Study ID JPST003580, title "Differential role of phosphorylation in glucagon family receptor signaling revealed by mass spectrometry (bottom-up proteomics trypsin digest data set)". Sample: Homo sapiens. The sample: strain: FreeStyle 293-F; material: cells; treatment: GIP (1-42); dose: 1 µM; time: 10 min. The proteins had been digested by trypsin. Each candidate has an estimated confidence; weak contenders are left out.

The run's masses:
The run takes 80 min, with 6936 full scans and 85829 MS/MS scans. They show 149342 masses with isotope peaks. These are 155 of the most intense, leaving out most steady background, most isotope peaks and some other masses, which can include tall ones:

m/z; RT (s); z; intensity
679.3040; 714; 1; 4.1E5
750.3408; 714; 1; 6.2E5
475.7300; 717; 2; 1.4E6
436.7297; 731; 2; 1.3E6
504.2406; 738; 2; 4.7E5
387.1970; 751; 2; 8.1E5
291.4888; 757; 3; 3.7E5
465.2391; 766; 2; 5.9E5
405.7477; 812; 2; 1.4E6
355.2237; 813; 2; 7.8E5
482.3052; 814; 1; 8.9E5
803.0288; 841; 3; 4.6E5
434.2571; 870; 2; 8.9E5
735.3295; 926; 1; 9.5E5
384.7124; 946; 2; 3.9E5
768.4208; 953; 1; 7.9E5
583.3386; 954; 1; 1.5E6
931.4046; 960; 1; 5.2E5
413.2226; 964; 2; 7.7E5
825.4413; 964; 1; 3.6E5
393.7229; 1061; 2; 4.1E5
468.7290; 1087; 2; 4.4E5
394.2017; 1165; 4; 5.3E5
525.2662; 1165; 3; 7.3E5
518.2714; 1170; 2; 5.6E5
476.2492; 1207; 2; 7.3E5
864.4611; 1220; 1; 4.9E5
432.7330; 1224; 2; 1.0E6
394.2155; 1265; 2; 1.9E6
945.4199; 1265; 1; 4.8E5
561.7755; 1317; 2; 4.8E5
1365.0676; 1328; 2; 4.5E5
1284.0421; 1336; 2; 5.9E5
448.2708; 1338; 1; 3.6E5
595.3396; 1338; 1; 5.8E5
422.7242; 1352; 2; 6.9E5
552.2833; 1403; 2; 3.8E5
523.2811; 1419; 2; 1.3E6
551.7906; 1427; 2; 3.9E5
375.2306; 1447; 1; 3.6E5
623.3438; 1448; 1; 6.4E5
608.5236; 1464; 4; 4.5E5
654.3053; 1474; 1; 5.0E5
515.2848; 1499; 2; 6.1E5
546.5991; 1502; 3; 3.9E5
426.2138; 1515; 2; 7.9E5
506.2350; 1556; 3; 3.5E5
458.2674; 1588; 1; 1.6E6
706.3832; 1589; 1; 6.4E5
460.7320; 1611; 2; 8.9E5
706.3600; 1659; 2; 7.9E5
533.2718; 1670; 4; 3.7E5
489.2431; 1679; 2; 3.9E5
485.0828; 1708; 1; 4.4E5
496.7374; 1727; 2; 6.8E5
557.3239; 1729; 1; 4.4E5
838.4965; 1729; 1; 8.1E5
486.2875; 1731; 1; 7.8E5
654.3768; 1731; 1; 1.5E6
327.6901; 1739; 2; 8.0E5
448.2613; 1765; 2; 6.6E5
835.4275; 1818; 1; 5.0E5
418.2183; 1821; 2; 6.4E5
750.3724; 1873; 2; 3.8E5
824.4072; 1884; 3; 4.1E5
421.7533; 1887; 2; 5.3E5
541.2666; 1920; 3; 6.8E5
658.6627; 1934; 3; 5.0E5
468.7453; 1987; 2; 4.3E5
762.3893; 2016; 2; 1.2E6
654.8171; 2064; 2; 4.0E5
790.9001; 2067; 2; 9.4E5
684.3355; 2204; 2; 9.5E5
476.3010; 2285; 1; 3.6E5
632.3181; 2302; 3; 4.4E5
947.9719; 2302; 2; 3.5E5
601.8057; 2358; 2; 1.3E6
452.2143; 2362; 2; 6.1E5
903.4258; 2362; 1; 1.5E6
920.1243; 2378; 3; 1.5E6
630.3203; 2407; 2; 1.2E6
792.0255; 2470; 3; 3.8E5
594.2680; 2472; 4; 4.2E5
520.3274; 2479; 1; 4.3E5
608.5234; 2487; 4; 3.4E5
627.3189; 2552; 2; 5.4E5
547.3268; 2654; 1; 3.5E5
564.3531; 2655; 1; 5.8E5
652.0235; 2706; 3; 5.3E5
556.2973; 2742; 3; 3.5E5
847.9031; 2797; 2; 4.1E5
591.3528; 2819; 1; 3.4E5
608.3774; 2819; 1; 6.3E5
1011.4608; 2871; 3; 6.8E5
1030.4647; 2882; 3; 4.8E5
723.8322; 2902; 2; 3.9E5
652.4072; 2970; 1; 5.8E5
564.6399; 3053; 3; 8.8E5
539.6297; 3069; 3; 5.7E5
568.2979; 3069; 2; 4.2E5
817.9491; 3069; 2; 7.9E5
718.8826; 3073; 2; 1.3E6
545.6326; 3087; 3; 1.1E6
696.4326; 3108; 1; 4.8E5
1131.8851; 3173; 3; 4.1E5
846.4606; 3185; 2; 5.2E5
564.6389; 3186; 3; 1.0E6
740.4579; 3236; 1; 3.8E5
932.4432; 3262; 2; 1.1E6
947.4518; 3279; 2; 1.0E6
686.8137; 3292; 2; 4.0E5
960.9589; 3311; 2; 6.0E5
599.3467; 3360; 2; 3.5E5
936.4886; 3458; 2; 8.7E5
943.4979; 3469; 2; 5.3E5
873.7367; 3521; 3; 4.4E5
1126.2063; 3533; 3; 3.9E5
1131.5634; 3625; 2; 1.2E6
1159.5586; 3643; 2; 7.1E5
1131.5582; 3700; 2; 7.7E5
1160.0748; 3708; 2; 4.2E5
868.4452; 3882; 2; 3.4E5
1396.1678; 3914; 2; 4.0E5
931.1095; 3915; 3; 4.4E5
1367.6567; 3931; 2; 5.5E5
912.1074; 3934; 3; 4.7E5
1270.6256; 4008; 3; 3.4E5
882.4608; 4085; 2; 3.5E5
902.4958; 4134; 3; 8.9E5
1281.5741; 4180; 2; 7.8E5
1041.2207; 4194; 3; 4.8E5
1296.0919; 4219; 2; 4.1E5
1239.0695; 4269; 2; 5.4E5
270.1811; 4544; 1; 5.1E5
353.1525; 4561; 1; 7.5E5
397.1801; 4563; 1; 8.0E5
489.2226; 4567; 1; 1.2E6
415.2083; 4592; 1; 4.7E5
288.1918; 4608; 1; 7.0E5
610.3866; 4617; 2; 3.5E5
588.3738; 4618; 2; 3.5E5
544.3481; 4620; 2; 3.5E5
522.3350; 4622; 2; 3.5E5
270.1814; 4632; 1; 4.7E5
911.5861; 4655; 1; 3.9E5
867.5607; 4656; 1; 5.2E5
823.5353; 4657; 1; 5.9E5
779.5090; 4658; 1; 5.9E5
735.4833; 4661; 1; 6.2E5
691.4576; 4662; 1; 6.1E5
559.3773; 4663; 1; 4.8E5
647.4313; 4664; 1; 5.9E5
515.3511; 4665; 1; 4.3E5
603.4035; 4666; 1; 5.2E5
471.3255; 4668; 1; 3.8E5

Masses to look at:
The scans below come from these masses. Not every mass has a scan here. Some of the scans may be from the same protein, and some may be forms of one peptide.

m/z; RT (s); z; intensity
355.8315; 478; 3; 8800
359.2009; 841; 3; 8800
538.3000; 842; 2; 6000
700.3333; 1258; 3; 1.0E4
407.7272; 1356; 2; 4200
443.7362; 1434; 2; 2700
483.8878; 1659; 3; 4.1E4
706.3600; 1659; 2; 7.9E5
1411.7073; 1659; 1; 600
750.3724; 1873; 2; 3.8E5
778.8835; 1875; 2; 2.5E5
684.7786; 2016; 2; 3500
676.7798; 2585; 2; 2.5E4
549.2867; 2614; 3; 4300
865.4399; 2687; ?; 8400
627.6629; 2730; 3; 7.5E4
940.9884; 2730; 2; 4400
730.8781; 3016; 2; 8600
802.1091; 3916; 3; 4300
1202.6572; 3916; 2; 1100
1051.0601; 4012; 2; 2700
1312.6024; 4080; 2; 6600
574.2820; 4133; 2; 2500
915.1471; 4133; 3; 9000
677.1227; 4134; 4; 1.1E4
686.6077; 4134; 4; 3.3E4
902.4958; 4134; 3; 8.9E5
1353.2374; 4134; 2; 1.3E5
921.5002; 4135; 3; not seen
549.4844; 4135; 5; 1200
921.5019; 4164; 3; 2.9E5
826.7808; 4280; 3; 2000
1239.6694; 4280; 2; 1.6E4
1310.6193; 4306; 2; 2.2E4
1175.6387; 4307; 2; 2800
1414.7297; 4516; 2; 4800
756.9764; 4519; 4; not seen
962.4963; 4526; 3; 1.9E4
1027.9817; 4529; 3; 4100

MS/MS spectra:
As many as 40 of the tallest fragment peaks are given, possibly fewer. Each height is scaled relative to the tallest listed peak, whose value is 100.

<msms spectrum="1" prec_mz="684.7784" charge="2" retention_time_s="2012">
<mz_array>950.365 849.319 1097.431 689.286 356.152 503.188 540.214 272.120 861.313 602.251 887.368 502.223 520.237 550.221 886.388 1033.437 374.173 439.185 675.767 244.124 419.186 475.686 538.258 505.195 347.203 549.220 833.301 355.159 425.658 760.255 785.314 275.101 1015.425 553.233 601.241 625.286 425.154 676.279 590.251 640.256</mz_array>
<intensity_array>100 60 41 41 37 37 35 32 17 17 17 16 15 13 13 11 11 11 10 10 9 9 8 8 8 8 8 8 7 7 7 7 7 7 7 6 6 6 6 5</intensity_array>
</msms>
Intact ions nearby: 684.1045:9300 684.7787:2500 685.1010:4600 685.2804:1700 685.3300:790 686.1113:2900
ID: GDVFTC[Carbamidomethyl]SVM[Oxidation]HEA
Certainty: 99%
Labelled peaks: 244.124 [a(3)]; 272.120 [b(3)]; 356.152 [y(3)]; 419.186 [b(4)]; 475.686 [y(8)(2+)]; 502.223 [b(5)-H2O]; 503.188 [y(4)]; 520.237 [b(5)]; 538.258 [y(5)-CH4SO]; 540.214 [y(9)-H2O(2+)]; 549.220 [y(9)(2+)]; 602.251 [y(5)]; 625.286 [y(6)-CH4SO]; 640.256 [b(11)(2+)]; 675.767 [parent-H2O(2+)]; 689.286 [y(6)]; 785.314 [y(7)-CH4SO]; 849.319 [y(7)]; 950.365 [y(8)]; 1033.437 [y(9)-CH4SO]; 1097.431 [y(9)]

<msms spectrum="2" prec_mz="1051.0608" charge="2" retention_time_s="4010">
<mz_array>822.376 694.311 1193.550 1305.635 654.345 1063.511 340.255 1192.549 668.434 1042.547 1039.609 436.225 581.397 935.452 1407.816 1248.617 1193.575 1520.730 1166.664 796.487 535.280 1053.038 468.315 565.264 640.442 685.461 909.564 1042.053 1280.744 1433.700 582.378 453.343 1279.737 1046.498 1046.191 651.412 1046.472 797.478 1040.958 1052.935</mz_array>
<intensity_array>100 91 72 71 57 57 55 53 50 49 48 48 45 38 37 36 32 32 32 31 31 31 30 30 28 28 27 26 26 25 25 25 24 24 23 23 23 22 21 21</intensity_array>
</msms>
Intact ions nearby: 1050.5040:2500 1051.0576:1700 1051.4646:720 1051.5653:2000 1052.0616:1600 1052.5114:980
ID: LLLLQSQLEQLQEENFR
Certainty: 99%
Protein: Protein Hook homolog 2 (HOOK2, Q96ED9)
Labelled peaks: 340.255 [b(3)]; 436.225 [y(3)]; 453.343 [b(4)]; 468.315 [int LLLQ]; 565.264 [y(4)]; 581.397 [b(5)]; 651.412 [b(6)-NH3]; 668.434 [b(6)]; 694.311 [y(5)]; 796.487 [b(7)]; 822.376 [y(6)]; 909.564 [b(8)]; 935.452 [y(7)]; 1042.053 [parent-H2O(2+)]; 1042.547 [parent-NH3(2+)]; 1046.498 [y(8)-NH3]; 1063.511 [y(8)]; 1166.664 [b(10)]; 1192.549 [y(9)]; 1193.550 [y(9)+i]; 1279.737 [b(11)]; 1280.744 [b(11)+i]; 1305.635 [y(10)]; 1407.816 [b(12)]; 1433.700 [y(11)]; 1520.730 [y(12)]

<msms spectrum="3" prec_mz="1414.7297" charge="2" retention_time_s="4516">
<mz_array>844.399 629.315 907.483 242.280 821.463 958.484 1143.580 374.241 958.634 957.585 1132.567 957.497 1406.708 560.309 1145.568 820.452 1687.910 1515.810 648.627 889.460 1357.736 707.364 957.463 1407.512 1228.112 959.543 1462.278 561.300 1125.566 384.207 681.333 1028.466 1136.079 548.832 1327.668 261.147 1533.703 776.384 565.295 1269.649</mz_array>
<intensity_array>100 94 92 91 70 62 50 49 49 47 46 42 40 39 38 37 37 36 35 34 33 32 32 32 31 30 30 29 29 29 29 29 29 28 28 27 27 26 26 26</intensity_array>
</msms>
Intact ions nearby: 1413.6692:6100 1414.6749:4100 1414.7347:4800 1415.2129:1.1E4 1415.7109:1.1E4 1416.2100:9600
ID: LGFEIFLSSFQGFLVSVLYC[Carbamidomethyl]FINK
Certainty: 90%
Protein: Gastric inhibitory polypeptide receptor (GIPR, P48546)
Labelled peaks: 374.241 [y(3)]; 560.309 [b(5)]; 681.333 [y(5)]; 707.364 [b(6)]; 820.452 [b(7)]; 844.399 [y(6)]; 907.483 [b(8)]; 957.497 [y(7)]; 1125.566 [y(9)-H2O]; 1143.580 [y(9)]; 1269.649 [b(11)]; 1687.910 [y(14)]

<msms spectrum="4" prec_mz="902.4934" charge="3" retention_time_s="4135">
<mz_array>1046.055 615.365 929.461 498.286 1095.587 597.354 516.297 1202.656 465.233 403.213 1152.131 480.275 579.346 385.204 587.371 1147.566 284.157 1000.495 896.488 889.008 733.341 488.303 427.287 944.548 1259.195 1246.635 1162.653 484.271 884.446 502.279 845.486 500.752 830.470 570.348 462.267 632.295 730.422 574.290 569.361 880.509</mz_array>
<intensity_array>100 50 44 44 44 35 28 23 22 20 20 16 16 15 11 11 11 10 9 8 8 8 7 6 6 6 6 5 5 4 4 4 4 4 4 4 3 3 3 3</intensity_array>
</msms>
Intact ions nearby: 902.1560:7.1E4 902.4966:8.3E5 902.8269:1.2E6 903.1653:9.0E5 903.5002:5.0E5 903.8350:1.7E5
ID: STLTLVPLLGVHEVVFAPVTEEQAR
Certainty: 99%
Protein: Gastric inhibitory polypeptide receptor (GIPR, P48546)
Labelled peaks: 284.157 [b(3)-H2O]; 385.204 [b(4)-H2O]; 403.213 [b(4)]; 427.287 [int LTLV]; 465.233 [y(8)(2+)]; 488.303 [a(5)]; 498.286 [b(5)-H2O]; 500.752 [y(9)(2+)]; 516.297 [b(5)]; 574.290 [y(10)(2+)]; 587.371 [a(6)]; 597.354 [b(6)-H2O]; 615.365 [b(6)]; 632.295 [y(5)]; 730.422 [b(14)(2+)]; 733.341 [y(6)]; 884.446 [y(16)(2+)]; 889.008 [b(17)(2+)]; 896.488 [parent-H2O(3+)]; 929.461 [y(8)]; 1000.495 [y(9)]; 1046.055 [y(19)(2+)]; 1095.587 [y(20)(2+)]; 1147.566 [y(10)]; 1152.131 [y(21)(2+)]; 1202.656 [y(22)(2+)]; 1246.635 [y(11)]; 1259.195 [y(23)(2+)]

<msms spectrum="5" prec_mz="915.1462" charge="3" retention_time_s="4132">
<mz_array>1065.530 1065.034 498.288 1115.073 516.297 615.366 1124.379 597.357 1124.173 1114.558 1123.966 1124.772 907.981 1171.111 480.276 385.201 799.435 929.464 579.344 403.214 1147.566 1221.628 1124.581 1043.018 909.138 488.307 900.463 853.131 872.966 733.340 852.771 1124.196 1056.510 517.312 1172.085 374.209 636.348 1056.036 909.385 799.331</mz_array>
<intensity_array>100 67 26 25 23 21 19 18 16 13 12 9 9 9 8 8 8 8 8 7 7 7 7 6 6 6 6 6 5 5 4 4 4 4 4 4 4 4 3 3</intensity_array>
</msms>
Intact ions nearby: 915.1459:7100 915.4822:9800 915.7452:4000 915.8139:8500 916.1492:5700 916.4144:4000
ID: STLTLVPLLGVHEVVFAPVTEEQAR with a potassium ion in place of a proton (+37.956 Da) (unlocalised)
Certainty: 40%
Protein: Gastric inhibitory polypeptide receptor (GIPR, P48546), if the peptide is right
Labelled peaks: 374.209 [y(3)]; 385.201 [b(4)-H2O]; 403.214 [b(4)]; 498.288 [b(5)-H2O]; 516.297 [b(5)]; 597.357 [b(6)-H2O]; 615.366 [b(6)]; 733.340 [y(6)]; 907.981 [b(17)(2+)]; 909.138 [parent-H2O(3+)]; 929.464 [y(8)]; 1056.036 [y(19)-H2O(2+)]; 1056.510 [y(19)-NH3(2+)]; 1065.034 [y(19)(2+)]; 1065.530 [y(19)(2+)+i]; 1114.558 [y(20)(2+)]; 1147.566 [y(10)]; 1171.111 [y(21)(2+)]; 1221.628 [y(22)(2+)]

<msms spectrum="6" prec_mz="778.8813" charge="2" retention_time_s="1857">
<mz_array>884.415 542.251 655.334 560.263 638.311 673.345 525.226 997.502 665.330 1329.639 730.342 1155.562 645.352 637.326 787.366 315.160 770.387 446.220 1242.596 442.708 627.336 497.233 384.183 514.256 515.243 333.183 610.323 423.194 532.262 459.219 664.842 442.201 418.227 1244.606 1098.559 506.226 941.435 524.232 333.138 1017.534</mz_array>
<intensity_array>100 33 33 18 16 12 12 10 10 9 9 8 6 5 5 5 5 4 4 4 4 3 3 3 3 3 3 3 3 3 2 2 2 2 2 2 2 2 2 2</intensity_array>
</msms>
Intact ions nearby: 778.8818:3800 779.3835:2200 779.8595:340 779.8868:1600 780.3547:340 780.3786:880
ID: [Carbamidomethyl]-GLSSGTLPGPGNEASR
Certainty: 70%
Protein: Gastric inhibitory polypeptide receptor (GIPR, P48546), if the peptide is right
Labelled peaks: 315.160 [b(3)]; 333.138 [int SSGT]; 333.183 [y(3)]; 384.183 [b(4)-H2O]; 423.194 [int PGPGN]; 442.708 [y(9)(2+)]; 459.219 [b(5)]; 542.251 [b(6)-H2O]; 560.263 [b(6)]; 645.352 [a(7)]; 655.334 [b(7)-H2O]; 665.330 [y(14)(2+)]; 673.345 [b(7)]; 730.342 [y(7)]; 770.387 [b(8)]; 787.366 [y(8)]; 884.415 [y(9)]; 997.502 [y(10)]; 1098.559 [y(11)]; 1155.562 [y(12)]; 1242.596 [y(13)]; 1329.639 [y(14)]

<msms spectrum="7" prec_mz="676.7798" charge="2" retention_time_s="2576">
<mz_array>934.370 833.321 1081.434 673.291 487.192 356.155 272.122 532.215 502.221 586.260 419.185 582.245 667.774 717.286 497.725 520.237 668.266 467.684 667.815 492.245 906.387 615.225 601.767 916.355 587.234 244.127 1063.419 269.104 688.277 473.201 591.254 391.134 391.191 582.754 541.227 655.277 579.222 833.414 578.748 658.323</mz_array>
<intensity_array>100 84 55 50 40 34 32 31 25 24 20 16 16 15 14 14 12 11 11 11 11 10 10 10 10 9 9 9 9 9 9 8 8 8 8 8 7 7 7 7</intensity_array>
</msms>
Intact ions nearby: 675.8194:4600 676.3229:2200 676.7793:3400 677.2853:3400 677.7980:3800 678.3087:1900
Compared with scan 1, this peptide measures about 16.00 Da lighter. The peaks in common include that scan's b(3), b(4), b(5) and y(3). Moved by the same mass: that scan's y(4) to 487.192, y(5) to 586.260, y(6) to 673.291, y(7) to 833.321, y(8) to 934.370.
ID: GDVFTC[Carbamidomethyl]SVMHEA
Certainty: 99%
Labelled peaks: 244.127 [a(3)]; 269.104 [int MH]; 272.122 [b(3)]; 356.155 [y(3)]; 391.191 [a(4)]; 419.185 [b(4)]; 467.684 [y(8)(2+)]; 487.192 [y(4)]; 502.221 [b(5)-H2O]; 520.237 [b(5)]; 532.215 [y(9)-H2O(2+)]; 541.227 [y(9)(2+)]; 586.260 [y(5)]; 655.277 [y(6)-H2O]; 667.774 [parent-H2O(2+)]; 668.266 [parent-NH3(2+)]; 673.291 [y(6)]; 833.321 [y(7)]; 916.355 [y(8)-H2O]; 934.370 [y(8)]; 1063.419 [y(9)-H2O]; 1081.434 [y(9)]

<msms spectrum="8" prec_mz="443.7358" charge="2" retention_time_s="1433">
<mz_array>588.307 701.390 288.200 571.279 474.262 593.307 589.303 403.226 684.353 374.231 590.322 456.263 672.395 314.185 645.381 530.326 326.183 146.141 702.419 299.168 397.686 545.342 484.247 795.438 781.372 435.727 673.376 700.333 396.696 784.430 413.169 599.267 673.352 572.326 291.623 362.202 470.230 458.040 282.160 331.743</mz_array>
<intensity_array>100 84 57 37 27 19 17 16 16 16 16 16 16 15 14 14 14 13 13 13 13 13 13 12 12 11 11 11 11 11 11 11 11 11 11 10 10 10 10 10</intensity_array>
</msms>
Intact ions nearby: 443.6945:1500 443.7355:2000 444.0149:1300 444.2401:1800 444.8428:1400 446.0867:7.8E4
ID: ANLNALDR
Certainty: 98%
Protein: POTE ankyrin domain family member E (POTEE, Q6S8J3) (or a close relative)
Labelled peaks: 299.168 [b(3)]; 403.226 [y(3)]; 474.262 [y(4)]; 484.247 [b(5)]; 571.279 [y(5)-NH3]; 588.307 [y(5)]; 684.353 [y(6)-NH3]; 701.390 [y(6)]

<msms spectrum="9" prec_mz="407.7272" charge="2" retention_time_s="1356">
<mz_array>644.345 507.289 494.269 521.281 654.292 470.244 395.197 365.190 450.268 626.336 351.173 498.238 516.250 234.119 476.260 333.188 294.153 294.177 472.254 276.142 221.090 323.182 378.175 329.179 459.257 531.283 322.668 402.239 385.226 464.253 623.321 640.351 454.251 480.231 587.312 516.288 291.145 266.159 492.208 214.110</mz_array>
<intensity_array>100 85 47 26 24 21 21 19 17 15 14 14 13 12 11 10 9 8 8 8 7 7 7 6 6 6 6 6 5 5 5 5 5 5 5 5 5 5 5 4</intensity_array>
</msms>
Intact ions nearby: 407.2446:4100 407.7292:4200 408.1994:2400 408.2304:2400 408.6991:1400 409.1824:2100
ID: [Carbamidomethyl]-IHGVGFK
Certainty: 90%
Protein: Large ribosomal subunit protein eL31 (RPL31, P62899)
Labelled peaks: 294.153 [int HGV]; 294.177 [y(2)]; 333.188 [y(3)-H2O]; 351.173 [int HGVG]; 365.190 [b(3)]; 450.268 [y(4)]; 464.253 [b(4)]; 507.289 [y(5)]; 521.281 [b(5)]; 644.345 [y(6)]

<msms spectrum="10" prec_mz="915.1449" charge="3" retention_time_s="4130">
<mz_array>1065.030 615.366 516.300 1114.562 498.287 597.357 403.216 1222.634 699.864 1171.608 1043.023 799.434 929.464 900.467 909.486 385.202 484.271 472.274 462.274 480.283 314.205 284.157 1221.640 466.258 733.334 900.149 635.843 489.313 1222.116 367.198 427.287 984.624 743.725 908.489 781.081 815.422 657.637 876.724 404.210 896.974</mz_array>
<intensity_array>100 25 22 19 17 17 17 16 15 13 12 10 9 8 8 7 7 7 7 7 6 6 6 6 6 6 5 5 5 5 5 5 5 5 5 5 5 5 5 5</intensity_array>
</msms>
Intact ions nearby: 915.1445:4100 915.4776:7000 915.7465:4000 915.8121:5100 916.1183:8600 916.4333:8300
ID: STLTLVPLLGVHEVVFAPVTEEQAR and a calcium ion in place of two protons (+37.947 Da), position not fixed by the fragments
Certainty: 40%
Protein: Gastric inhibitory polypeptide receptor (GIPR, P48546), if the peptide is right
Labelled peaks: 284.157 [b(3)-H2O]; 314.205 [int TLV]; 385.202 [b(4)-H2O]; 403.216 [b(4)]; 427.287 [int LTLV]; 498.287 [b(5)-H2O]; 516.300 [b(5)]; 597.357 [b(6)-H2O]; 615.366 [b(6)]; 699.864 [b(13)(2+)]; 733.334 [y(6)]; 929.464 [y(8)]; 1065.030 [y(19)(2+)]; 1114.562 [y(20)(2+)]; 1221.640 [y(22)(2+)]

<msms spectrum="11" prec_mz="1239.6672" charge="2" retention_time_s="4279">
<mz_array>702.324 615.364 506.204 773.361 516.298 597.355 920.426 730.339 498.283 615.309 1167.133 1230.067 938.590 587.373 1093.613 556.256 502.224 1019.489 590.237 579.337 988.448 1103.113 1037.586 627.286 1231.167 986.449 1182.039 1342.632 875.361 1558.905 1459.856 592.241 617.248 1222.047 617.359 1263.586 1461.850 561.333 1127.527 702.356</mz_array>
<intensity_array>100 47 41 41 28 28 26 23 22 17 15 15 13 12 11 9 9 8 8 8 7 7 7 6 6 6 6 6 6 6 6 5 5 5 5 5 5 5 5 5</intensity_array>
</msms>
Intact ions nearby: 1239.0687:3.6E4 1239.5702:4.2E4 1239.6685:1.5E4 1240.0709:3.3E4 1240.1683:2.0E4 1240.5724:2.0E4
Relative to scan 4, this peptide measures about 227.14 Da lighter. Recurring here: scan 4's b(5) and b(6). Moved by the same mass: that scan's y(6) to 506.204 (y(4) here), y(8) to 702.324 (y(6) here), y(9) to 773.361 (y(7) here), y(10) to 920.426 (y(8) here), y(11) to 1019.489 (y(9) here).
ID: STLTLVPLLGVHEVVFAPVTEEQ
Certainty: 90%
Protein: Gastric inhibitory polypeptide receptor (GIPR, P48546)
Labelled peaks: 498.283 [b(5)-H2O]; 506.204 [y(4)]; 516.298 [b(5)]; 556.256 [int PVTEE]; 587.373 [a(6)]; 597.355 [b(6)-H2O]; 615.364 [b(6)]; 702.324 [y(6)]; 773.361 [y(7)]; 920.426 [y(8)]; 938.590 [b(9)]; 1019.489 [y(9)]; 1037.586 [b(20)(2+)]; 1558.905 [b(15)]

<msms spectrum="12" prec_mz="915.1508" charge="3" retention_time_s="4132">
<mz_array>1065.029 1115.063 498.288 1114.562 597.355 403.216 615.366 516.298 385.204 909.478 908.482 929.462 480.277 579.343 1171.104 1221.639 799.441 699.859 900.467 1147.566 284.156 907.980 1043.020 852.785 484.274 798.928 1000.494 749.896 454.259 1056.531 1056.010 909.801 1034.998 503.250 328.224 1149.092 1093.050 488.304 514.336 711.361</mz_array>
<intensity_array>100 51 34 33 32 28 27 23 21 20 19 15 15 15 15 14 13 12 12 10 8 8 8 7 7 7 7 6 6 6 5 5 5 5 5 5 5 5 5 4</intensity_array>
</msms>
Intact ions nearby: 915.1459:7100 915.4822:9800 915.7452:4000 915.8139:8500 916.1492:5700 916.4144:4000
ID: STLTLVPLLGVHEVVFAPVTEEQAR with a potassium ion in place of a proton (+37.956 Da) (unlocalised)
Certainty: 40%
Protein: Gastric inhibitory polypeptide receptor (GIPR, P48546), if the peptide is right
Labelled peaks: 284.156 [b(3)-H2O]; 385.204 [b(4)-H2O]; 403.216 [b(4)]; 488.304 [a(5)]; 498.288 [b(5)-H2O]; 503.250 [y(4)]; 516.298 [b(5)]; 597.355 [b(6)-H2O]; 615.366 [b(6)]; 699.859 [b(13)(2+)]; 798.928 [b(15)(2+)]; 907.980 [b(17)(2+)]; 909.478 [parent-NH3(3+)]; 929.462 [y(8)]; 1000.494 [y(9)]; 1056.010 [y(19)-H2O(2+)]; 1056.531 [y(19)-NH3(2+)]; 1065.029 [y(19)(2+)]; 1114.562 [y(20)(2+)]; 1115.063 [y(20)(2+)+i]; 1147.566 [y(10)]; 1171.104 [y(21)(2+)]; 1221.639 [y(22)(2+)]

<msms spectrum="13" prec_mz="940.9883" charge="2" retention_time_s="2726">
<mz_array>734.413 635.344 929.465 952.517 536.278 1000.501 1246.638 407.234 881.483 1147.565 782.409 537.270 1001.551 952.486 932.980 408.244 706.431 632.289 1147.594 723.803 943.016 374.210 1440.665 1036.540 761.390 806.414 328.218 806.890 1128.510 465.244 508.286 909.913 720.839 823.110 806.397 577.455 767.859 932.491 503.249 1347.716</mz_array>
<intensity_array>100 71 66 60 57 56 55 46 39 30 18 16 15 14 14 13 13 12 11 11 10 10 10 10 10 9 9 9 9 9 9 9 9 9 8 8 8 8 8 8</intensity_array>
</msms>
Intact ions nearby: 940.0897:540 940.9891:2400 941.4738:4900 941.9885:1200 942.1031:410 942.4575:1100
Against scan 4, the neutral mass is about 824.50 Da lighter. Recurring here: that scan's y(5), y(8), y(8)(2+), y(9), y(10) and y(11).
ID: LGVHEVVFAPVTEEQAR
Certainty: 99%
Protein: Gastric inhibitory polypeptide receptor (GIPR, P48546)
Labelled peaks: 374.210 [y(3)]; 407.234 [b(4)]; 465.244 [y(8)(2+)]; 503.249 [y(4)]; 508.286 [a(5)]; 536.278 [b(5)]; 632.289 [y(5)]; 635.344 [b(6)]; 734.413 [b(7)]; 806.414 [y(14)(2+)]; 881.483 [b(8)]; 929.465 [y(8)]; 932.491 [parent-NH3(2+)]; 952.517 [b(9)]; 1000.501 [y(9)]; 1147.565 [y(10)]; 1246.638 [y(11)]

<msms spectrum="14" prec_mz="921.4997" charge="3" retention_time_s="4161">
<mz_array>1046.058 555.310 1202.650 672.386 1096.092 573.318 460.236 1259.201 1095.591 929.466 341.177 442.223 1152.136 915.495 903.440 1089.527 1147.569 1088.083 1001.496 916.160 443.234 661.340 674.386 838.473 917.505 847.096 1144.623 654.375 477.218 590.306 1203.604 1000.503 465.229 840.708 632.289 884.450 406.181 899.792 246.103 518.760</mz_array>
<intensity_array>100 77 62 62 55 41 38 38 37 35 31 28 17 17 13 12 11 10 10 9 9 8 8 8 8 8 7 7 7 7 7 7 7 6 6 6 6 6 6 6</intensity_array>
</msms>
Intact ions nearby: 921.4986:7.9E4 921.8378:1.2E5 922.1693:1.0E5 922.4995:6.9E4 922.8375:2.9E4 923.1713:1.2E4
ID: [Carbamidomethyl]-STLTLVPLLGVHEVVFAPVTEEQAR
Certainty: 35%
Protein: Gastric inhibitory polypeptide receptor (GIPR, P48546), if the peptide is right
Labelled peaks: 246.103 [b(2)]; 341.177 [b(3)-H2O]; 442.223 [b(4)-H2O]; 460.236 [b(4)]; 465.229 [y(8)(2+)]; 555.310 [b(5)-H2O]; 573.318 [b(5)]; 632.289 [y(5)]; 654.375 [b(6)-H2O]; 672.386 [b(6)]; 884.450 [y(16)(2+)]; 915.495 [parent-H2O(3+)]; 917.505 [b(17)(2+)]; 929.466 [y(8)]; 1000.503 [y(9)]; 1046.058 [y(19)(2+)]; 1095.591 [y(20)(2+)]; 1096.092 [y(20)(2+)+i]; 1147.569 [y(10)]; 1152.136 [y(21)(2+)]; 1202.650 [y(22)(2+)]; 1259.201 [b(23)(2+)]

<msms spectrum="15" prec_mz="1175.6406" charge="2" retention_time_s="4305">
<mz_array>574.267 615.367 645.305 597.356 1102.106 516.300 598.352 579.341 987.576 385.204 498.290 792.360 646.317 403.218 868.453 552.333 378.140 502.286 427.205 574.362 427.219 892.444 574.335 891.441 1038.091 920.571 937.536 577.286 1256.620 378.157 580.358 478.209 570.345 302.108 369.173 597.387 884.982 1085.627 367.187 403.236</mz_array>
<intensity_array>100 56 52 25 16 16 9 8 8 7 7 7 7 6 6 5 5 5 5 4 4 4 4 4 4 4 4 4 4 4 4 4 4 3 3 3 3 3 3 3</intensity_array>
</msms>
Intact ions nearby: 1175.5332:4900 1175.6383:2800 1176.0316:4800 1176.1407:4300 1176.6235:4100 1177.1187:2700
Against scan 11, this peptide measures about 128.05 Da lighter. The peaks in common include that scan's b(5) and b(6). Shifted by that mass: that scan's y(6) to 574.267 (y(5) here), y(7) to 645.305 (y(6) here), y(9) to 891.441 (y(8) here).
ID: STLTLVPLLGVHEVVFAPVTEE
Certainty: 90%
Protein: Gastric inhibitory polypeptide receptor (GIPR, P48546)
Labelled peaks: 385.204 [b(4)-H2O]; 403.218 [b(4)]; 427.219 [int PVTE]; 498.290 [b(5)-H2O]; 516.300 [b(5)]; 574.267 [y(5)]; 597.356 [b(6)-H2O]; 615.367 [b(6)]; 645.305 [y(6)]; 868.453 [y(16)(2+)]; 891.441 [y(8)]; 892.444 [y(8)+i]; 920.571 [b(9)-H2O]; 937.536 [b(18)(2+)]; 1102.106 [b(21)(2+)]; 1256.620 [y(11)]

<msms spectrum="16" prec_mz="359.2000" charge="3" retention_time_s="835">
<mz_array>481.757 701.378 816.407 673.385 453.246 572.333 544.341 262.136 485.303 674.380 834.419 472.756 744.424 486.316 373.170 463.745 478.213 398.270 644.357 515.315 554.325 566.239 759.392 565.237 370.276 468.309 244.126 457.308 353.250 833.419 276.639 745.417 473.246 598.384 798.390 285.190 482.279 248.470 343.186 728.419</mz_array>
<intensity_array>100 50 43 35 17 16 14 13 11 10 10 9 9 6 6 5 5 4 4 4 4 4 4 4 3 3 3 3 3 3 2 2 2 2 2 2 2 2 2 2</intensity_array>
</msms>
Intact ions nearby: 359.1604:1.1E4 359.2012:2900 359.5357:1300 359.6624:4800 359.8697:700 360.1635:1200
ID: LGGK[Trimethyl]LSSEDK
Certainty: 85%
Protein: Endoplasmic reticulum chaperone BiP (HSPA5, P11021)
Labelled peaks: 244.126 [y(2)-H2O]; 262.136 [y(2)]; 285.190 [int GGK[Trimethyl]]; 370.276 [a(4)]; 373.170 [y(3)-H2O]; 398.270 [b(4)]; 453.246 [y(8)(2+)]; 472.756 [y(9)-H2O(2+)]; 473.246 [y(9)-NH3(2+)]; 478.213 [y(4)]; 481.757 [y(9)(2+)]; 565.237 [y(5)]; 598.384 [b(6)]

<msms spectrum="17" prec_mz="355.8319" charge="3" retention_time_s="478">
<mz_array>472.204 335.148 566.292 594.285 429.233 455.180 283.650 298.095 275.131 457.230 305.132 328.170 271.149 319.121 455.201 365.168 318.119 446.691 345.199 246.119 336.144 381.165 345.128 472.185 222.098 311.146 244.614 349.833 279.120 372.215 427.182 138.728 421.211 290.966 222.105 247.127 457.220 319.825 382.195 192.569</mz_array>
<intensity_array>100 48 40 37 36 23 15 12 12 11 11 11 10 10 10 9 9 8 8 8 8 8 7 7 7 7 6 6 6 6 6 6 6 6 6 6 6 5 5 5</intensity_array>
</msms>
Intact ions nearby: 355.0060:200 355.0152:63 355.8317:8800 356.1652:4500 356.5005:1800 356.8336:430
ID: not identified

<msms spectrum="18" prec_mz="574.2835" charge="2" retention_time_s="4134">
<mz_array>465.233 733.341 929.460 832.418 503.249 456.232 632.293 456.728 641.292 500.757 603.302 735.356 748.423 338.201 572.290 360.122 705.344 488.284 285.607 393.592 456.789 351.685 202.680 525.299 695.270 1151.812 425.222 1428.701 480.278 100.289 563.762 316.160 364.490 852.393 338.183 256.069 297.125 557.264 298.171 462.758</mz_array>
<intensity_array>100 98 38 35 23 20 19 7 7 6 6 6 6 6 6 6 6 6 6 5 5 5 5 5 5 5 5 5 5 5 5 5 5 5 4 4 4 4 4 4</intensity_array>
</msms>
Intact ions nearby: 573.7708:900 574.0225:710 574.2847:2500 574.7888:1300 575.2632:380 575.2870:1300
Relative to scan 13, this peptide measures about 733.41 Da lighter. Recurring here: scan 13's y(4), y(5), y(8) and y(8)(2+).
ID: FAPVTEEQAR
Certainty: 99%
Protein: Gastric inhibitory polypeptide receptor (GIPR, P48546)
Labelled peaks: 298.171 [int PVT]; 316.160 [b(3)]; 456.232 [y(8)-H2O(2+)]; 456.728 [y(8)-NH3(2+)]; 465.233 [y(8)(2+)]; 500.757 [y(9)(2+)]; 503.249 [y(4)]; 632.293 [y(5)]; 733.341 [y(6)]; 832.418 [y(7)]; 929.460 [y(8)]

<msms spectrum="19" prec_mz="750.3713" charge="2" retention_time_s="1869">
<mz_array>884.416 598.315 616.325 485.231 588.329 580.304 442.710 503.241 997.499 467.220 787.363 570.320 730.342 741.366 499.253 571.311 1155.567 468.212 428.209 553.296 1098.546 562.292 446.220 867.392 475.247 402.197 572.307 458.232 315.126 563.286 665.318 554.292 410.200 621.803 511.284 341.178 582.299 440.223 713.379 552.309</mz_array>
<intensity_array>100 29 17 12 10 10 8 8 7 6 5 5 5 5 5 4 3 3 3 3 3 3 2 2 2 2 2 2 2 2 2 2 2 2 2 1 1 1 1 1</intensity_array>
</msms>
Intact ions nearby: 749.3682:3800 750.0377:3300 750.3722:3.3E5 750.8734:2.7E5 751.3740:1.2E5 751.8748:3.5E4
ID: GLSSGTLPGPGNEASR
Certainty: 99%
Protein: Gastric inhibitory polypeptide receptor (GIPR, P48546)
Labelled peaks: 315.126 [int NEA]; 402.197 [b(5)]; 442.710 [y(9)(2+)]; 475.247 [a(6)]; 485.231 [b(6)-H2O]; 499.253 [y(10)(2+)]; 503.241 [b(6)]; 588.329 [a(7)]; 598.315 [b(7)-H2O]; 616.325 [b(7)]; 621.803 [y(13)(2+)]; 665.318 [y(14)(2+)]; 713.379 [b(8)]; 730.342 [y(7)]; 741.366 [parent-H2O(2+)]; 787.363 [y(8)]; 867.392 [y(9)-NH3]; 884.416 [y(9)]; 997.499 [y(10)]; 1098.546 [y(11)]; 1155.567 [y(12)]

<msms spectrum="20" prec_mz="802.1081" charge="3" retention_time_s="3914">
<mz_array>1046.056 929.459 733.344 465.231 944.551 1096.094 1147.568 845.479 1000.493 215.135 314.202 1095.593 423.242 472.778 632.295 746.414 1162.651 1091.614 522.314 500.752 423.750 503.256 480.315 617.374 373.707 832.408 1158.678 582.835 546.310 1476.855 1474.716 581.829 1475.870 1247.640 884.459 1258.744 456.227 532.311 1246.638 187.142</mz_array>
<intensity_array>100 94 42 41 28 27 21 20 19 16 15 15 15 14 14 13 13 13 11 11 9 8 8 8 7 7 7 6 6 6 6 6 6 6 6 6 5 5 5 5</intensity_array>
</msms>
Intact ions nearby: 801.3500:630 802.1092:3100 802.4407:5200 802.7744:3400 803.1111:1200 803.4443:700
Relative to scan 4, the neutral mass is about 301.16 Da lighter. Shared peaks include scan 4's y(8)(2+), y(9), y(9)(2+), y(10), y(11), y(16)(2+), y(19)(2+) and y(20)(2+). Moved by the same mass: scan 4's b(5) to 215.135 (b(2) here), b(6) to 314.202 (b(3) here).
ID: TLVPLLGVHEVVFAPVTEEQAR
Certainty: 99%
Protein: Gastric inhibitory polypeptide receptor (GIPR, P48546)
Labelled peaks: 187.142 [a(2)]; 215.135 [b(2)]; 314.202 [b(3)]; 456.227 [y(8)-H2O(2+)]; 465.231 [y(8)(2+)]; 480.315 [int PLLGV]; 500.752 [y(9)(2+)]; 503.256 [y(4)]; 617.374 [int PLLGVH]; 632.295 [y(5)]; 733.344 [y(6)]; 832.408 [y(7)]; 884.459 [y(16)(2+)]; 929.459 [y(8)]; 1000.493 [y(9)]; 1046.056 [y(19)(2+)]; 1095.593 [y(20)(2+)]; 1096.094 [y(20)(2+)+i]; 1147.568 [y(10)]; 1158.678 [b(11)]; 1246.638 [y(11)]; 1247.640 [y(11)+i]; 1474.716 [y(13)]; 1475.870 [b(14)]

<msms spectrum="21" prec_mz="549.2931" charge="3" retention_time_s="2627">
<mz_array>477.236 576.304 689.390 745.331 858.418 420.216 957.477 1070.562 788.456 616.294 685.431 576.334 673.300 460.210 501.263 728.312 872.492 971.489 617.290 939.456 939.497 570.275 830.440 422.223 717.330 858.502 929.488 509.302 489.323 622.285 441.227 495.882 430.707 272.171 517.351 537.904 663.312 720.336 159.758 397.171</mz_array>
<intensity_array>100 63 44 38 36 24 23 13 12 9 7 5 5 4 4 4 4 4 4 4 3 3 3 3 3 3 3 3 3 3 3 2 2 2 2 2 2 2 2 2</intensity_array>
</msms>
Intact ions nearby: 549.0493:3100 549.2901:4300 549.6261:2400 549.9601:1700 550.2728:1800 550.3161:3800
ID: [Carbamidomethyl]-KSDIDEIVLVGGSTR
Certainty: 45%
Next best: KSD[Carbamidomethyl]IDEIVLVGGSTR - 15%; K[Carbamidomethyl]SDIDEIVLVGGSTR - 10%
The doubt is over which residue is modified.
Protein: Endoplasmic reticulum chaperone BiP (HSPA5, P11021), if the peptide is right
Labelled peaks under the best match: 420.216 [y(4)]; 460.210 [y(5)-NH3]; 477.236 [y(5)]; 501.263 [b(4)]; 576.304 [y(6)]; 616.294 [b(5)]; 689.390 [y(7)]; 728.312 [b(6)-NH3]; 745.331 [b(6)]; 788.456 [y(8)]; 858.418 [b(7)]; 929.488 [a(8)]; 957.477 [b(8)]; 1070.562 [b(9)]

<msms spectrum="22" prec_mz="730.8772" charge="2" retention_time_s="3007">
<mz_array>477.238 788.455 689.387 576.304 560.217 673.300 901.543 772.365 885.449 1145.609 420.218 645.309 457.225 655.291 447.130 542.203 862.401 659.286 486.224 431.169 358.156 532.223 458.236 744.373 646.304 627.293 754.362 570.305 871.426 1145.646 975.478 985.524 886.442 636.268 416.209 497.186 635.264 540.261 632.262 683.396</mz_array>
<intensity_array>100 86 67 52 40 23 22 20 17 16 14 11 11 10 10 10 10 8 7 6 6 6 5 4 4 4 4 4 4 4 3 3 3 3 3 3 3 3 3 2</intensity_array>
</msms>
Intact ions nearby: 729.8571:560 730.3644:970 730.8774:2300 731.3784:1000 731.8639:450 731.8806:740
ID: SDIDEIVLVGGSTR
Certainty: 99%
Protein: Endoplasmic reticulum chaperone BiP (HSPA5, P11021)
Labelled peaks: 358.156 [int IDE]; 420.218 [y(4)]; 431.169 [b(4)]; 457.225 [int DEIV]; 477.238 [y(5)]; 532.223 [a(5)]; 542.203 [b(5)-H2O]; 560.217 [b(5)]; 576.304 [y(6)]; 645.309 [a(6)]; 655.291 [b(6)-H2O]; 673.300 [b(6)]; 689.387 [y(7)]; 744.373 [a(7)]; 754.362 [b(7)-H2O]; 772.365 [b(7)]; 788.455 [y(8)]; 885.449 [b(8)]; 901.543 [y(9)]; 1145.609 [y(11)]

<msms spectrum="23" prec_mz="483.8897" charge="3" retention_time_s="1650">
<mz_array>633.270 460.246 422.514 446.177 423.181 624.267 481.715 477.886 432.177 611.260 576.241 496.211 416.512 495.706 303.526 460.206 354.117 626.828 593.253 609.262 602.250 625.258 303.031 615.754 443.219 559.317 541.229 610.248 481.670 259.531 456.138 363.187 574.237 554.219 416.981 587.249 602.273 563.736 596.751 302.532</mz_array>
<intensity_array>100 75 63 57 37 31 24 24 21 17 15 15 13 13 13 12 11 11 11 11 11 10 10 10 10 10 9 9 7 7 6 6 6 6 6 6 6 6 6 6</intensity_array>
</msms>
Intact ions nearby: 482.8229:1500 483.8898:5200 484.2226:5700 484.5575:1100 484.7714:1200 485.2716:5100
ID: ALPSGSGPGEVPTSR + a calcium ion in place of two protons (+37.947 Da) (site open)
Certainty: 40%
Protein: Gastric inhibitory polypeptide receptor (GIPR, P48546), if the peptide is right
Labelled peaks: 432.177 [y(8)-NH3(2+)]; 443.219 [y(4)-NH3]; 460.206 [y(9)-H2O(2+)]; 460.246 [y(4)]; 477.886 [parent-H2O(3+)]; 541.229 [y(11)(2+)]; 559.317 [y(5)]; 576.241 [y(12)-NH3(2+)]; 624.267 [y(13)-H2O(2+)]; 633.270 [y(13)(2+)]

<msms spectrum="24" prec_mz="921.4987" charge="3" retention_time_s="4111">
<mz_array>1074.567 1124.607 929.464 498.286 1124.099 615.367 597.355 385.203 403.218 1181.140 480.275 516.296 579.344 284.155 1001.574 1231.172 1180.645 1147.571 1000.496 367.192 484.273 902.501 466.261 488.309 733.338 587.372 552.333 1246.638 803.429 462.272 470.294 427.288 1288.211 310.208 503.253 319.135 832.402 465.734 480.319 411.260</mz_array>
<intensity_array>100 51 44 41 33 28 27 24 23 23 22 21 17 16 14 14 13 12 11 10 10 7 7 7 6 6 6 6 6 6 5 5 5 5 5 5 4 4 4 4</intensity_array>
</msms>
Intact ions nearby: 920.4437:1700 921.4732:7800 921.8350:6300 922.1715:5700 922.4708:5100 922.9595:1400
ID: STLTLVPLLGVH[Carbamidomethyl]EVVFAPVTEEQAR
Certainty: 30%
Next best: STLTLVPLLGVHE[Carbamidomethyl]VVFAPVTEEQAR - 5%
The doubt is over which residue is modified.
Protein: Gastric inhibitory polypeptide receptor (GIPR, P48546), if the peptide is right
Labelled peaks under the best match: 284.155 [b(3)-H2O]; 310.208 [int LVP]; 385.203 [b(4)-H2O]; 403.218 [b(4)]; 411.260 [int TLVP]; 427.288 [int LTLV]; 498.286 [b(5)-H2O]; 503.253 [y(4)]; 516.296 [b(5)]; 587.372 [a(6)]; 597.355 [b(6)-H2O]; 615.367 [b(6)]; 733.338 [y(6)]; 832.402 [y(7)]; 929.464 [y(8)]; 1000.496 [y(9)]; 1074.567 [y(19)(2+)]; 1124.099 [y(20)(2+)]; 1124.607 [y(20)(2+)+i]; 1147.571 [y(10)]; 1180.645 [y(21)(2+)]; 1181.140 [y(21)(2+)+i]; 1231.172 [y(22)(2+)]; 1246.638 [y(11)]

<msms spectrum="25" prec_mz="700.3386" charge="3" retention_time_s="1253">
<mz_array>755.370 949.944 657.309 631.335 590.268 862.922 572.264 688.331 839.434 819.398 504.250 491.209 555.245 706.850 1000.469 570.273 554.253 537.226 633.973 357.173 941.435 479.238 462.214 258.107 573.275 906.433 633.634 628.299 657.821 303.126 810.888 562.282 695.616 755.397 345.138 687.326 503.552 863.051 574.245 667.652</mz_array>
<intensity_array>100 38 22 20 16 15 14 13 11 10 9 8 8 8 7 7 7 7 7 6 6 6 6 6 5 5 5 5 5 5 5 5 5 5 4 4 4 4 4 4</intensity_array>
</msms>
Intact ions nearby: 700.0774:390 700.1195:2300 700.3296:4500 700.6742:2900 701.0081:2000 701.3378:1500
ID: VTSSSQPVTC[Carbamidomethyl]NVAHPATNTK
Certainty: 99%
Labelled peaks: 303.126 [int SSQ]; 357.173 [b(4)-H2O]; 462.214 [b(5)]; 562.282 [a(6)]; 572.264 [b(6)-H2O]; 590.268 [b(6)]; 631.335 [y(6)]; 633.634 [y(18)(3+)]; 633.973 [y(18)(3+)+i]; 657.309 [y(12)(2+)]; 687.326 [b(7)]; 706.850 [y(13)(2+)]; 755.370 [y(14)(2+)]; 810.888 [y(15)-NH3(2+)]; 819.398 [y(15)(2+)]; 839.434 [y(8)]; 862.922 [y(16)(2+)]; 906.433 [y(17)(2+)]; 941.435 [y(18)-NH3(2+)]; 949.944 [y(18)(2+)]; 1000.469 [y(19)(2+)]

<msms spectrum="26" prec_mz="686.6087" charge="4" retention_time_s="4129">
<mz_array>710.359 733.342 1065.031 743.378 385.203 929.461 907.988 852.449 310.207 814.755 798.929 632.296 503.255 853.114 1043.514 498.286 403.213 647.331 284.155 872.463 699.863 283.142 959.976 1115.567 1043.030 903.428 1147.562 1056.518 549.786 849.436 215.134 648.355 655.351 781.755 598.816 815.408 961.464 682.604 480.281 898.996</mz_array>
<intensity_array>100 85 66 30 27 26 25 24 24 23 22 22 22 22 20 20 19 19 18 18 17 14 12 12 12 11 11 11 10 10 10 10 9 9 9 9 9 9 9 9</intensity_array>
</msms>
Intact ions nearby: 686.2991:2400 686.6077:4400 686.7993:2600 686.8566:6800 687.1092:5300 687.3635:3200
Against scan 4, this peptide measures about 37.95 Da heavier. The peaks in common include that scan's b(4), y(5), y(6), y(8) and y(10). Moved by the same mass, divided by the ion's charge: scan 4's b(17)(2+) to 907.988, y(16)(2+) to 903.428, y(19)(2+) to 1065.031.
ID: STLTLVPLLGVHEVVFAPVTEEQAR and a calcium ion in place of two protons (+37.947 Da), position not fixed by the fragments
Certainty: 90%
Protein: Gastric inhibitory polypeptide receptor (GIPR, P48546)
Labelled peaks: 284.155 [b(3)-H2O]; 310.207 [int LVP]; 385.203 [b(4)-H2O]; 403.213 [b(4)]; 498.286 [b(5)-H2O]; 503.255 [y(4)]; 632.296 [y(5)]; 699.863 [b(13)(2+)]; 710.359 [y(19)(3+)]; 733.342 [y(6)]; 743.378 [y(20)(3+)]; 798.929 [b(15)(2+)]; 814.755 [y(22)(3+)]; 852.449 [y(23)(3+)]; 872.463 [b(16)(2+)]; 903.428 [y(16)(2+)]; 907.988 [b(17)(2+)]; 929.461 [y(8)]; 959.976 [y(17)(2+)]; 1056.518 [y(19)-NH3(2+)]; 1065.031 [y(19)(2+)]; 1147.562 [y(10)]

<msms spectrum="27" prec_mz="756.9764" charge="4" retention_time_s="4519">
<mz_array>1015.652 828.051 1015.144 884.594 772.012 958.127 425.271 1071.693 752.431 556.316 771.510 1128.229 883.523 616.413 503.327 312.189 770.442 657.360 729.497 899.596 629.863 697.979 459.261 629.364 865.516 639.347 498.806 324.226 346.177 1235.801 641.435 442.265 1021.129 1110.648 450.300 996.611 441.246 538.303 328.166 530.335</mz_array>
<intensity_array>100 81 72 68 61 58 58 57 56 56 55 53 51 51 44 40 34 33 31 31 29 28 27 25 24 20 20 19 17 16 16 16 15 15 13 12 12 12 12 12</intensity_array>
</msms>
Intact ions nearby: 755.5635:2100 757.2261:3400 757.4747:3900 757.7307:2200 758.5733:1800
ID: TPILMTILINFLIFIRILGILLSKLR
Certainty: 95%
Protein: Gastric inhibitory polypeptide receptor (GIPR, P48546)
Labelled peaks: 312.189 [b(3)]; 324.226 [int PIL]; 328.166 [int LMT-H2O]; 346.177 [int LMT]; 425.271 [b(4)]; 450.300 [y(8)(2+)]; 459.261 [int ILMT]; 503.327 [y(4)]; 538.303 [b(5)-H2O]; 556.316 [b(5)]; 616.413 [y(5)]; 629.364 [a(6)]; 639.347 [b(6)-H2O]; 641.435 [y(11)(2+)]; 657.360 [b(6)]; 697.979 [y(12)(2+)]; 729.497 [y(6)]; 752.431 [b(7)-H2O]; 770.442 [b(7)]; 771.510 [y(13)(2+)]; 772.012 [y(13)(2+)+i]; 828.051 [y(14)(2+)]; 865.516 [b(8)-H2O]; 883.523 [b(8)]; 884.594 [y(15)(2+)]; 899.596 [y(8)]; 958.127 [y(16)(2+)]; 996.611 [b(9)]; 1015.144 [y(17)(2+)]; 1015.652 [y(17)(2+)+i]; 1071.693 [y(18)(2+)]; 1110.648 [b(10)]; 1128.229 [y(19)(2+)]

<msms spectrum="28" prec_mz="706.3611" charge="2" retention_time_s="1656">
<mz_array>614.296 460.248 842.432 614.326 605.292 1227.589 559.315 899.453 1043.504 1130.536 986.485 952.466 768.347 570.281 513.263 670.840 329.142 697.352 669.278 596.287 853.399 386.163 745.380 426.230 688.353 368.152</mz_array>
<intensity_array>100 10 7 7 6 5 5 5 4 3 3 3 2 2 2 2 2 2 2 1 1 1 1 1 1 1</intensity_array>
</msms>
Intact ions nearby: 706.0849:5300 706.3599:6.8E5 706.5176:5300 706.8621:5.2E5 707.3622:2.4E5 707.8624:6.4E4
ID: ALPSGSGPGEVPTSR
Certainty: 99%
Protein: Gastric inhibitory polypeptide receptor (GIPR, P48546)
Labelled peaks: 329.142 [int PSGS]; 386.163 [int PSGSG]; 426.230 [b(5)]; 460.248 [y(4)]; 513.263 [b(6)]; 559.315 [y(5)]; 570.281 [b(7)]; 605.292 [y(13)-H2O(2+)]; 614.296 [y(13)(2+)]; 670.840 [y(14)(2+)]; 688.353 [y(6)]; 697.352 [parent-H2O(2+)]; 745.380 [y(7)]; 842.432 [y(8)]; 853.399 [b(10)]; 899.453 [y(9)]; 952.466 [b(11)]; 986.485 [y(10)]; 1043.504 [y(11)]; 1130.536 [y(12)]; 1227.589 [y(13)]

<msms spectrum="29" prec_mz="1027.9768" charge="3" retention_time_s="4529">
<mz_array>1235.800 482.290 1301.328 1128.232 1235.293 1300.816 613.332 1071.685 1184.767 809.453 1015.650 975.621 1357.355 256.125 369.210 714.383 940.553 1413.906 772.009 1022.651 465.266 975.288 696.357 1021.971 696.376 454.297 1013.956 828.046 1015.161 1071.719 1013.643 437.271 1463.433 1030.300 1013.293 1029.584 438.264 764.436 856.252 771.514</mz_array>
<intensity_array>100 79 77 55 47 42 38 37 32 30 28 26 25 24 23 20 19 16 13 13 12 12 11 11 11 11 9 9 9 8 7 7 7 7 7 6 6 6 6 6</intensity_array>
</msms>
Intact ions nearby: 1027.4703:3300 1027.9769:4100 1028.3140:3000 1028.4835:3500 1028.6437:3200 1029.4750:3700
ID: [Carbamidomethyl]-TPILMTILINFLIFIRILGILLSKLR
Certainty: 40%
Protein: Gastric inhibitory polypeptide receptor (GIPR, P48546), if the peptide is right
Labelled peaks: 256.125 [b(2)]; 369.210 [b(3)]; 454.297 [a(4)]; 482.290 [b(4)]; 613.332 [b(5)]; 696.376 [b(6)-H2O]; 714.383 [b(6)]; 771.514 [y(13)(2+)]; 809.453 [b(7)-H2O]; 828.046 [y(14)(2+)]; 940.553 [b(8)]; 975.288 [y(25)(3+)]; 975.621 [y(25)(3+)+i]; 1015.161 [y(17)(2+)]; 1021.971 [parent-H2O(3+)]; 1071.685 [y(18)(2+)]; 1128.232 [y(19)(2+)]; 1184.767 [y(20)(2+)]; 1235.293 [y(21)(2+)]; 1235.800 [y(21)(2+)+i]; 1300.816 [y(22)(2+)]; 1301.328 [y(22)(2+)+i]; 1357.355 [y(23)(2+)]; 1413.906 [y(24)(2+)]

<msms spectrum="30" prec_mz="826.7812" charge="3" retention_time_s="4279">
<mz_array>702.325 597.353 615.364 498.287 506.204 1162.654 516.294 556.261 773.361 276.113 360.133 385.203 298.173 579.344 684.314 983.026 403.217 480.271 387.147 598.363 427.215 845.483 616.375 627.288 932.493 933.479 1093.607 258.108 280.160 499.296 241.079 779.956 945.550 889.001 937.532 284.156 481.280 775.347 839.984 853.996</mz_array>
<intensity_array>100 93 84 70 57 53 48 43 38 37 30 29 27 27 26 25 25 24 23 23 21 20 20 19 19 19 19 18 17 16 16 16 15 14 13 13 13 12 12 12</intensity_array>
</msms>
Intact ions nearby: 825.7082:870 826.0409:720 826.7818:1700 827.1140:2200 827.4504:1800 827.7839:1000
Same neutral mass as scan 11, at another charge and at about the same time. Recurring here: scan 11's b(5), b(6), y(4), y(6) and y(7).
ID: STLTLVPLLGVHEVVFAPVTEEQ
Certainty: 90%
Protein: Gastric inhibitory polypeptide receptor (GIPR, P48546)
Labelled peaks: 258.108 [y(2)-H2O]; 276.113 [y(2)]; 284.156 [b(3)-H2O]; 298.173 [int PVT]; 385.203 [b(4)-H2O]; 387.147 [y(3)-H2O]; 403.217 [b(4)]; 427.215 [int PVTE]; 498.287 [b(5)-H2O]; 506.204 [y(4)]; 516.294 [b(5)]; 597.353 [b(6)-H2O]; 615.364 [b(6)]; 616.375 [b(12)(2+)]; 684.314 [y(6)-H2O]; 702.325 [y(6)]; 773.361 [y(7)]; 779.956 [b(15)(2+)]; 889.001 [b(17)(2+)]; 932.493 [y(17)(2+)]; 937.532 [b(18)(2+)]

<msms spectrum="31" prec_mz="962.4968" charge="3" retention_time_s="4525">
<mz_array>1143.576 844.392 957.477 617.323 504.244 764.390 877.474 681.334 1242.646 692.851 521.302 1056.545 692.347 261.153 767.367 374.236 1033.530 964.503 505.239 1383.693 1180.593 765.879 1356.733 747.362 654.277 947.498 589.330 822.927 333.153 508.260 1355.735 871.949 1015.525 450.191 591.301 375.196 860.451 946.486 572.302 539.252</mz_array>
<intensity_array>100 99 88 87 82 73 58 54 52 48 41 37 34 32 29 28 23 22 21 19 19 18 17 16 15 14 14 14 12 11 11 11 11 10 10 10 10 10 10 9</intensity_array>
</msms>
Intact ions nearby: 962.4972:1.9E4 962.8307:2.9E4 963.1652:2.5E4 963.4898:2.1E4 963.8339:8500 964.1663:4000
Relative to scan 3, the neutral mass is about 57.02 Da heavier. Shared peaks include scan 3's y(3), y(5), y(6), y(7) and y(9). Shifted by that mass: that scan's b(5) to 617.323, b(6) to 764.390, b(7) to 877.474, b(8) to 964.503.
ID: [Carbamidomethyl]-LGFEIFLSSFQGFLVSVLYC[Carbamidomethyl]FINK
Certainty: 65%
Protein: Gastric inhibitory polypeptide receptor (GIPR, P48546), if the peptide is right
Labelled peaks: 261.153 [y(2)]; 333.153 [int FQG]; 374.236 [y(3)]; 375.196 [b(3)]; 450.191 [int SSFQ]; 504.244 [b(4)]; 521.302 [y(4)]; 589.330 [a(5)]; 617.323 [b(5)]; 681.334 [y(5)]; 764.390 [b(6)]; 844.392 [y(6)]; 877.474 [b(7)]; 946.486 [b(8)-H2O]; 957.477 [y(7)]; 964.503 [b(8)]; 1033.530 [b(9)-H2O]; 1056.545 [y(8)]; 1143.576 [y(9)]; 1180.593 [b(10)-H2O]; 1242.646 [y(10)]; 1355.735 [y(11)]; 1356.733 [y(11)+i]; 1383.693 [b(12)]

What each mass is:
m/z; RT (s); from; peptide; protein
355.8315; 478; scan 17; no label; -
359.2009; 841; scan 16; LGGK[Trimethyl]LSSEDK; HSPA5
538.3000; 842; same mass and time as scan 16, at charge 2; LGGK[Trimethyl]LSSEDK; HSPA5
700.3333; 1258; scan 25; VTSSSQPVTC[Carbamidomethyl]NVAHPATNTK; -
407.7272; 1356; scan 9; [Carbamidomethyl]-IHGVGFK; RPL31
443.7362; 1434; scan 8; ANLNALDR; POTEE (or a close relative)
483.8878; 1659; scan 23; ALPSGSGPGEVPTSR with a calcium ion in place of two protons (+37.947 Da) (unlocalised) (only a guess); GIPR, if the peptide is right
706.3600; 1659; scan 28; ALPSGSGPGEVPTSR; GIPR
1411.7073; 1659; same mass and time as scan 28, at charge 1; ALPSGSGPGEVPTSR; GIPR
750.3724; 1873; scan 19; GLSSGTLPGPGNEASR; GIPR
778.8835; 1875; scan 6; [Carbamidomethyl]-GLSSGTLPGPGNEASR (uncertain); GIPR, if the peptide is right
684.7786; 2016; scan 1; GDVFTC[Carbamidomethyl]SVM[Oxidation]HEA; -
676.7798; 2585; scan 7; GDVFTC[Carbamidomethyl]SVMHEA; -
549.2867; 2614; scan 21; [Carbamidomethyl]-KSDIDEIVLVGGSTR (only a guess); HSPA5, if the peptide is right
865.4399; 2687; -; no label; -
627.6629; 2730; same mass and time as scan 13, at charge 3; LGVHEVVFAPVTEEQAR; GIPR
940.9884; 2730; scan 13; LGVHEVVFAPVTEEQAR; GIPR
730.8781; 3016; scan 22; SDIDEIVLVGGSTR; HSPA5
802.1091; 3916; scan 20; TLVPLLGVHEVVFAPVTEEQAR; GIPR
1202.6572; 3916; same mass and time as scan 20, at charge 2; TLVPLLGVHEVVFAPVTEEQAR; GIPR
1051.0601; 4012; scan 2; LLLLQSQLEQLQEENFR; HOOK2
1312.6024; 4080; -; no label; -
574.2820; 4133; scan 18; FAPVTEEQAR; GIPR
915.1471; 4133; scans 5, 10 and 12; STLTLVPLLGVHEVVFAPVTEEQAR + a potassium ion in place of a proton (+37.956 Da) (site open) (only a guess); GIPR, if the peptide is right
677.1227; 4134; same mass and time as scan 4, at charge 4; STLTLVPLLGVHEVVFAPVTEEQAR; GIPR
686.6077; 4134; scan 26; STLTLVPLLGVHEVVFAPVTEEQAR with a calcium ion in place of two protons (+37.947 Da); the site is not settled; GIPR
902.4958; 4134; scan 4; STLTLVPLLGVHEVVFAPVTEEQAR; GIPR
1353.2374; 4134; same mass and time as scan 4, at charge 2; STLTLVPLLGVHEVVFAPVTEEQAR; GIPR
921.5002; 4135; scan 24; STLTLVPLLGVH[Carbamidomethyl]EVVFAPVTEEQAR (only a guess); GIPR, if the peptide is right
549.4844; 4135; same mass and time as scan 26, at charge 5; STLTLVPLLGVHEVVFAPVTEEQAR plus a calcium ion in place of two protons (+37.947 Da), site not determined; GIPR
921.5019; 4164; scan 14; [Carbamidomethyl]-STLTLVPLLGVHEVVFAPVTEEQAR (only a guess); GIPR, if the peptide is right
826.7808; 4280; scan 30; STLTLVPLLGVHEVVFAPVTEEQ; GIPR
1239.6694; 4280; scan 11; STLTLVPLLGVHEVVFAPVTEEQ; GIPR
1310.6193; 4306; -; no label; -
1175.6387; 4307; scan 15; STLTLVPLLGVHEVVFAPVTEE; GIPR
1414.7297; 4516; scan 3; LGFEIFLSSFQGFLVSVLYC[Carbamidomethyl]FINK; GIPR
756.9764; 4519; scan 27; TPILMTILINFLIFIRILGILLSKLR; GIPR
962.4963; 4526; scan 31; [Carbamidomethyl]-LGFEIFLSSFQGFLVSVLYC[Carbamidomethyl]FINK (uncertain); GIPR, if the peptide is right
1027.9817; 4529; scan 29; [Carbamidomethyl]-TPILMTILINFLIFIRILGILLSKLR (only a guess); GIPR, if the peptide is right

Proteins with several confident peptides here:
- Scans 3, 4, 11, 13, 15, 18, 19, 20, 26, 27, 28 and 30: 10 peptides of Gastric inhibitory polypeptide receptor (GIPR, P48546). These scans cover residues 301-326, 342-366, 374-397 and 430-460 of its 466 residues. Scans 5, 6, 10, 12, 14, 23, 24, 29 and 31 may belong here too.
- Scans 16 and 22: 2 peptides of Endoplasmic reticulum chaperone BiP (HSPA5, P11021). These scans cover residues 354-367 and 582-591 of its 654 residues. Scan 21 may belong here too.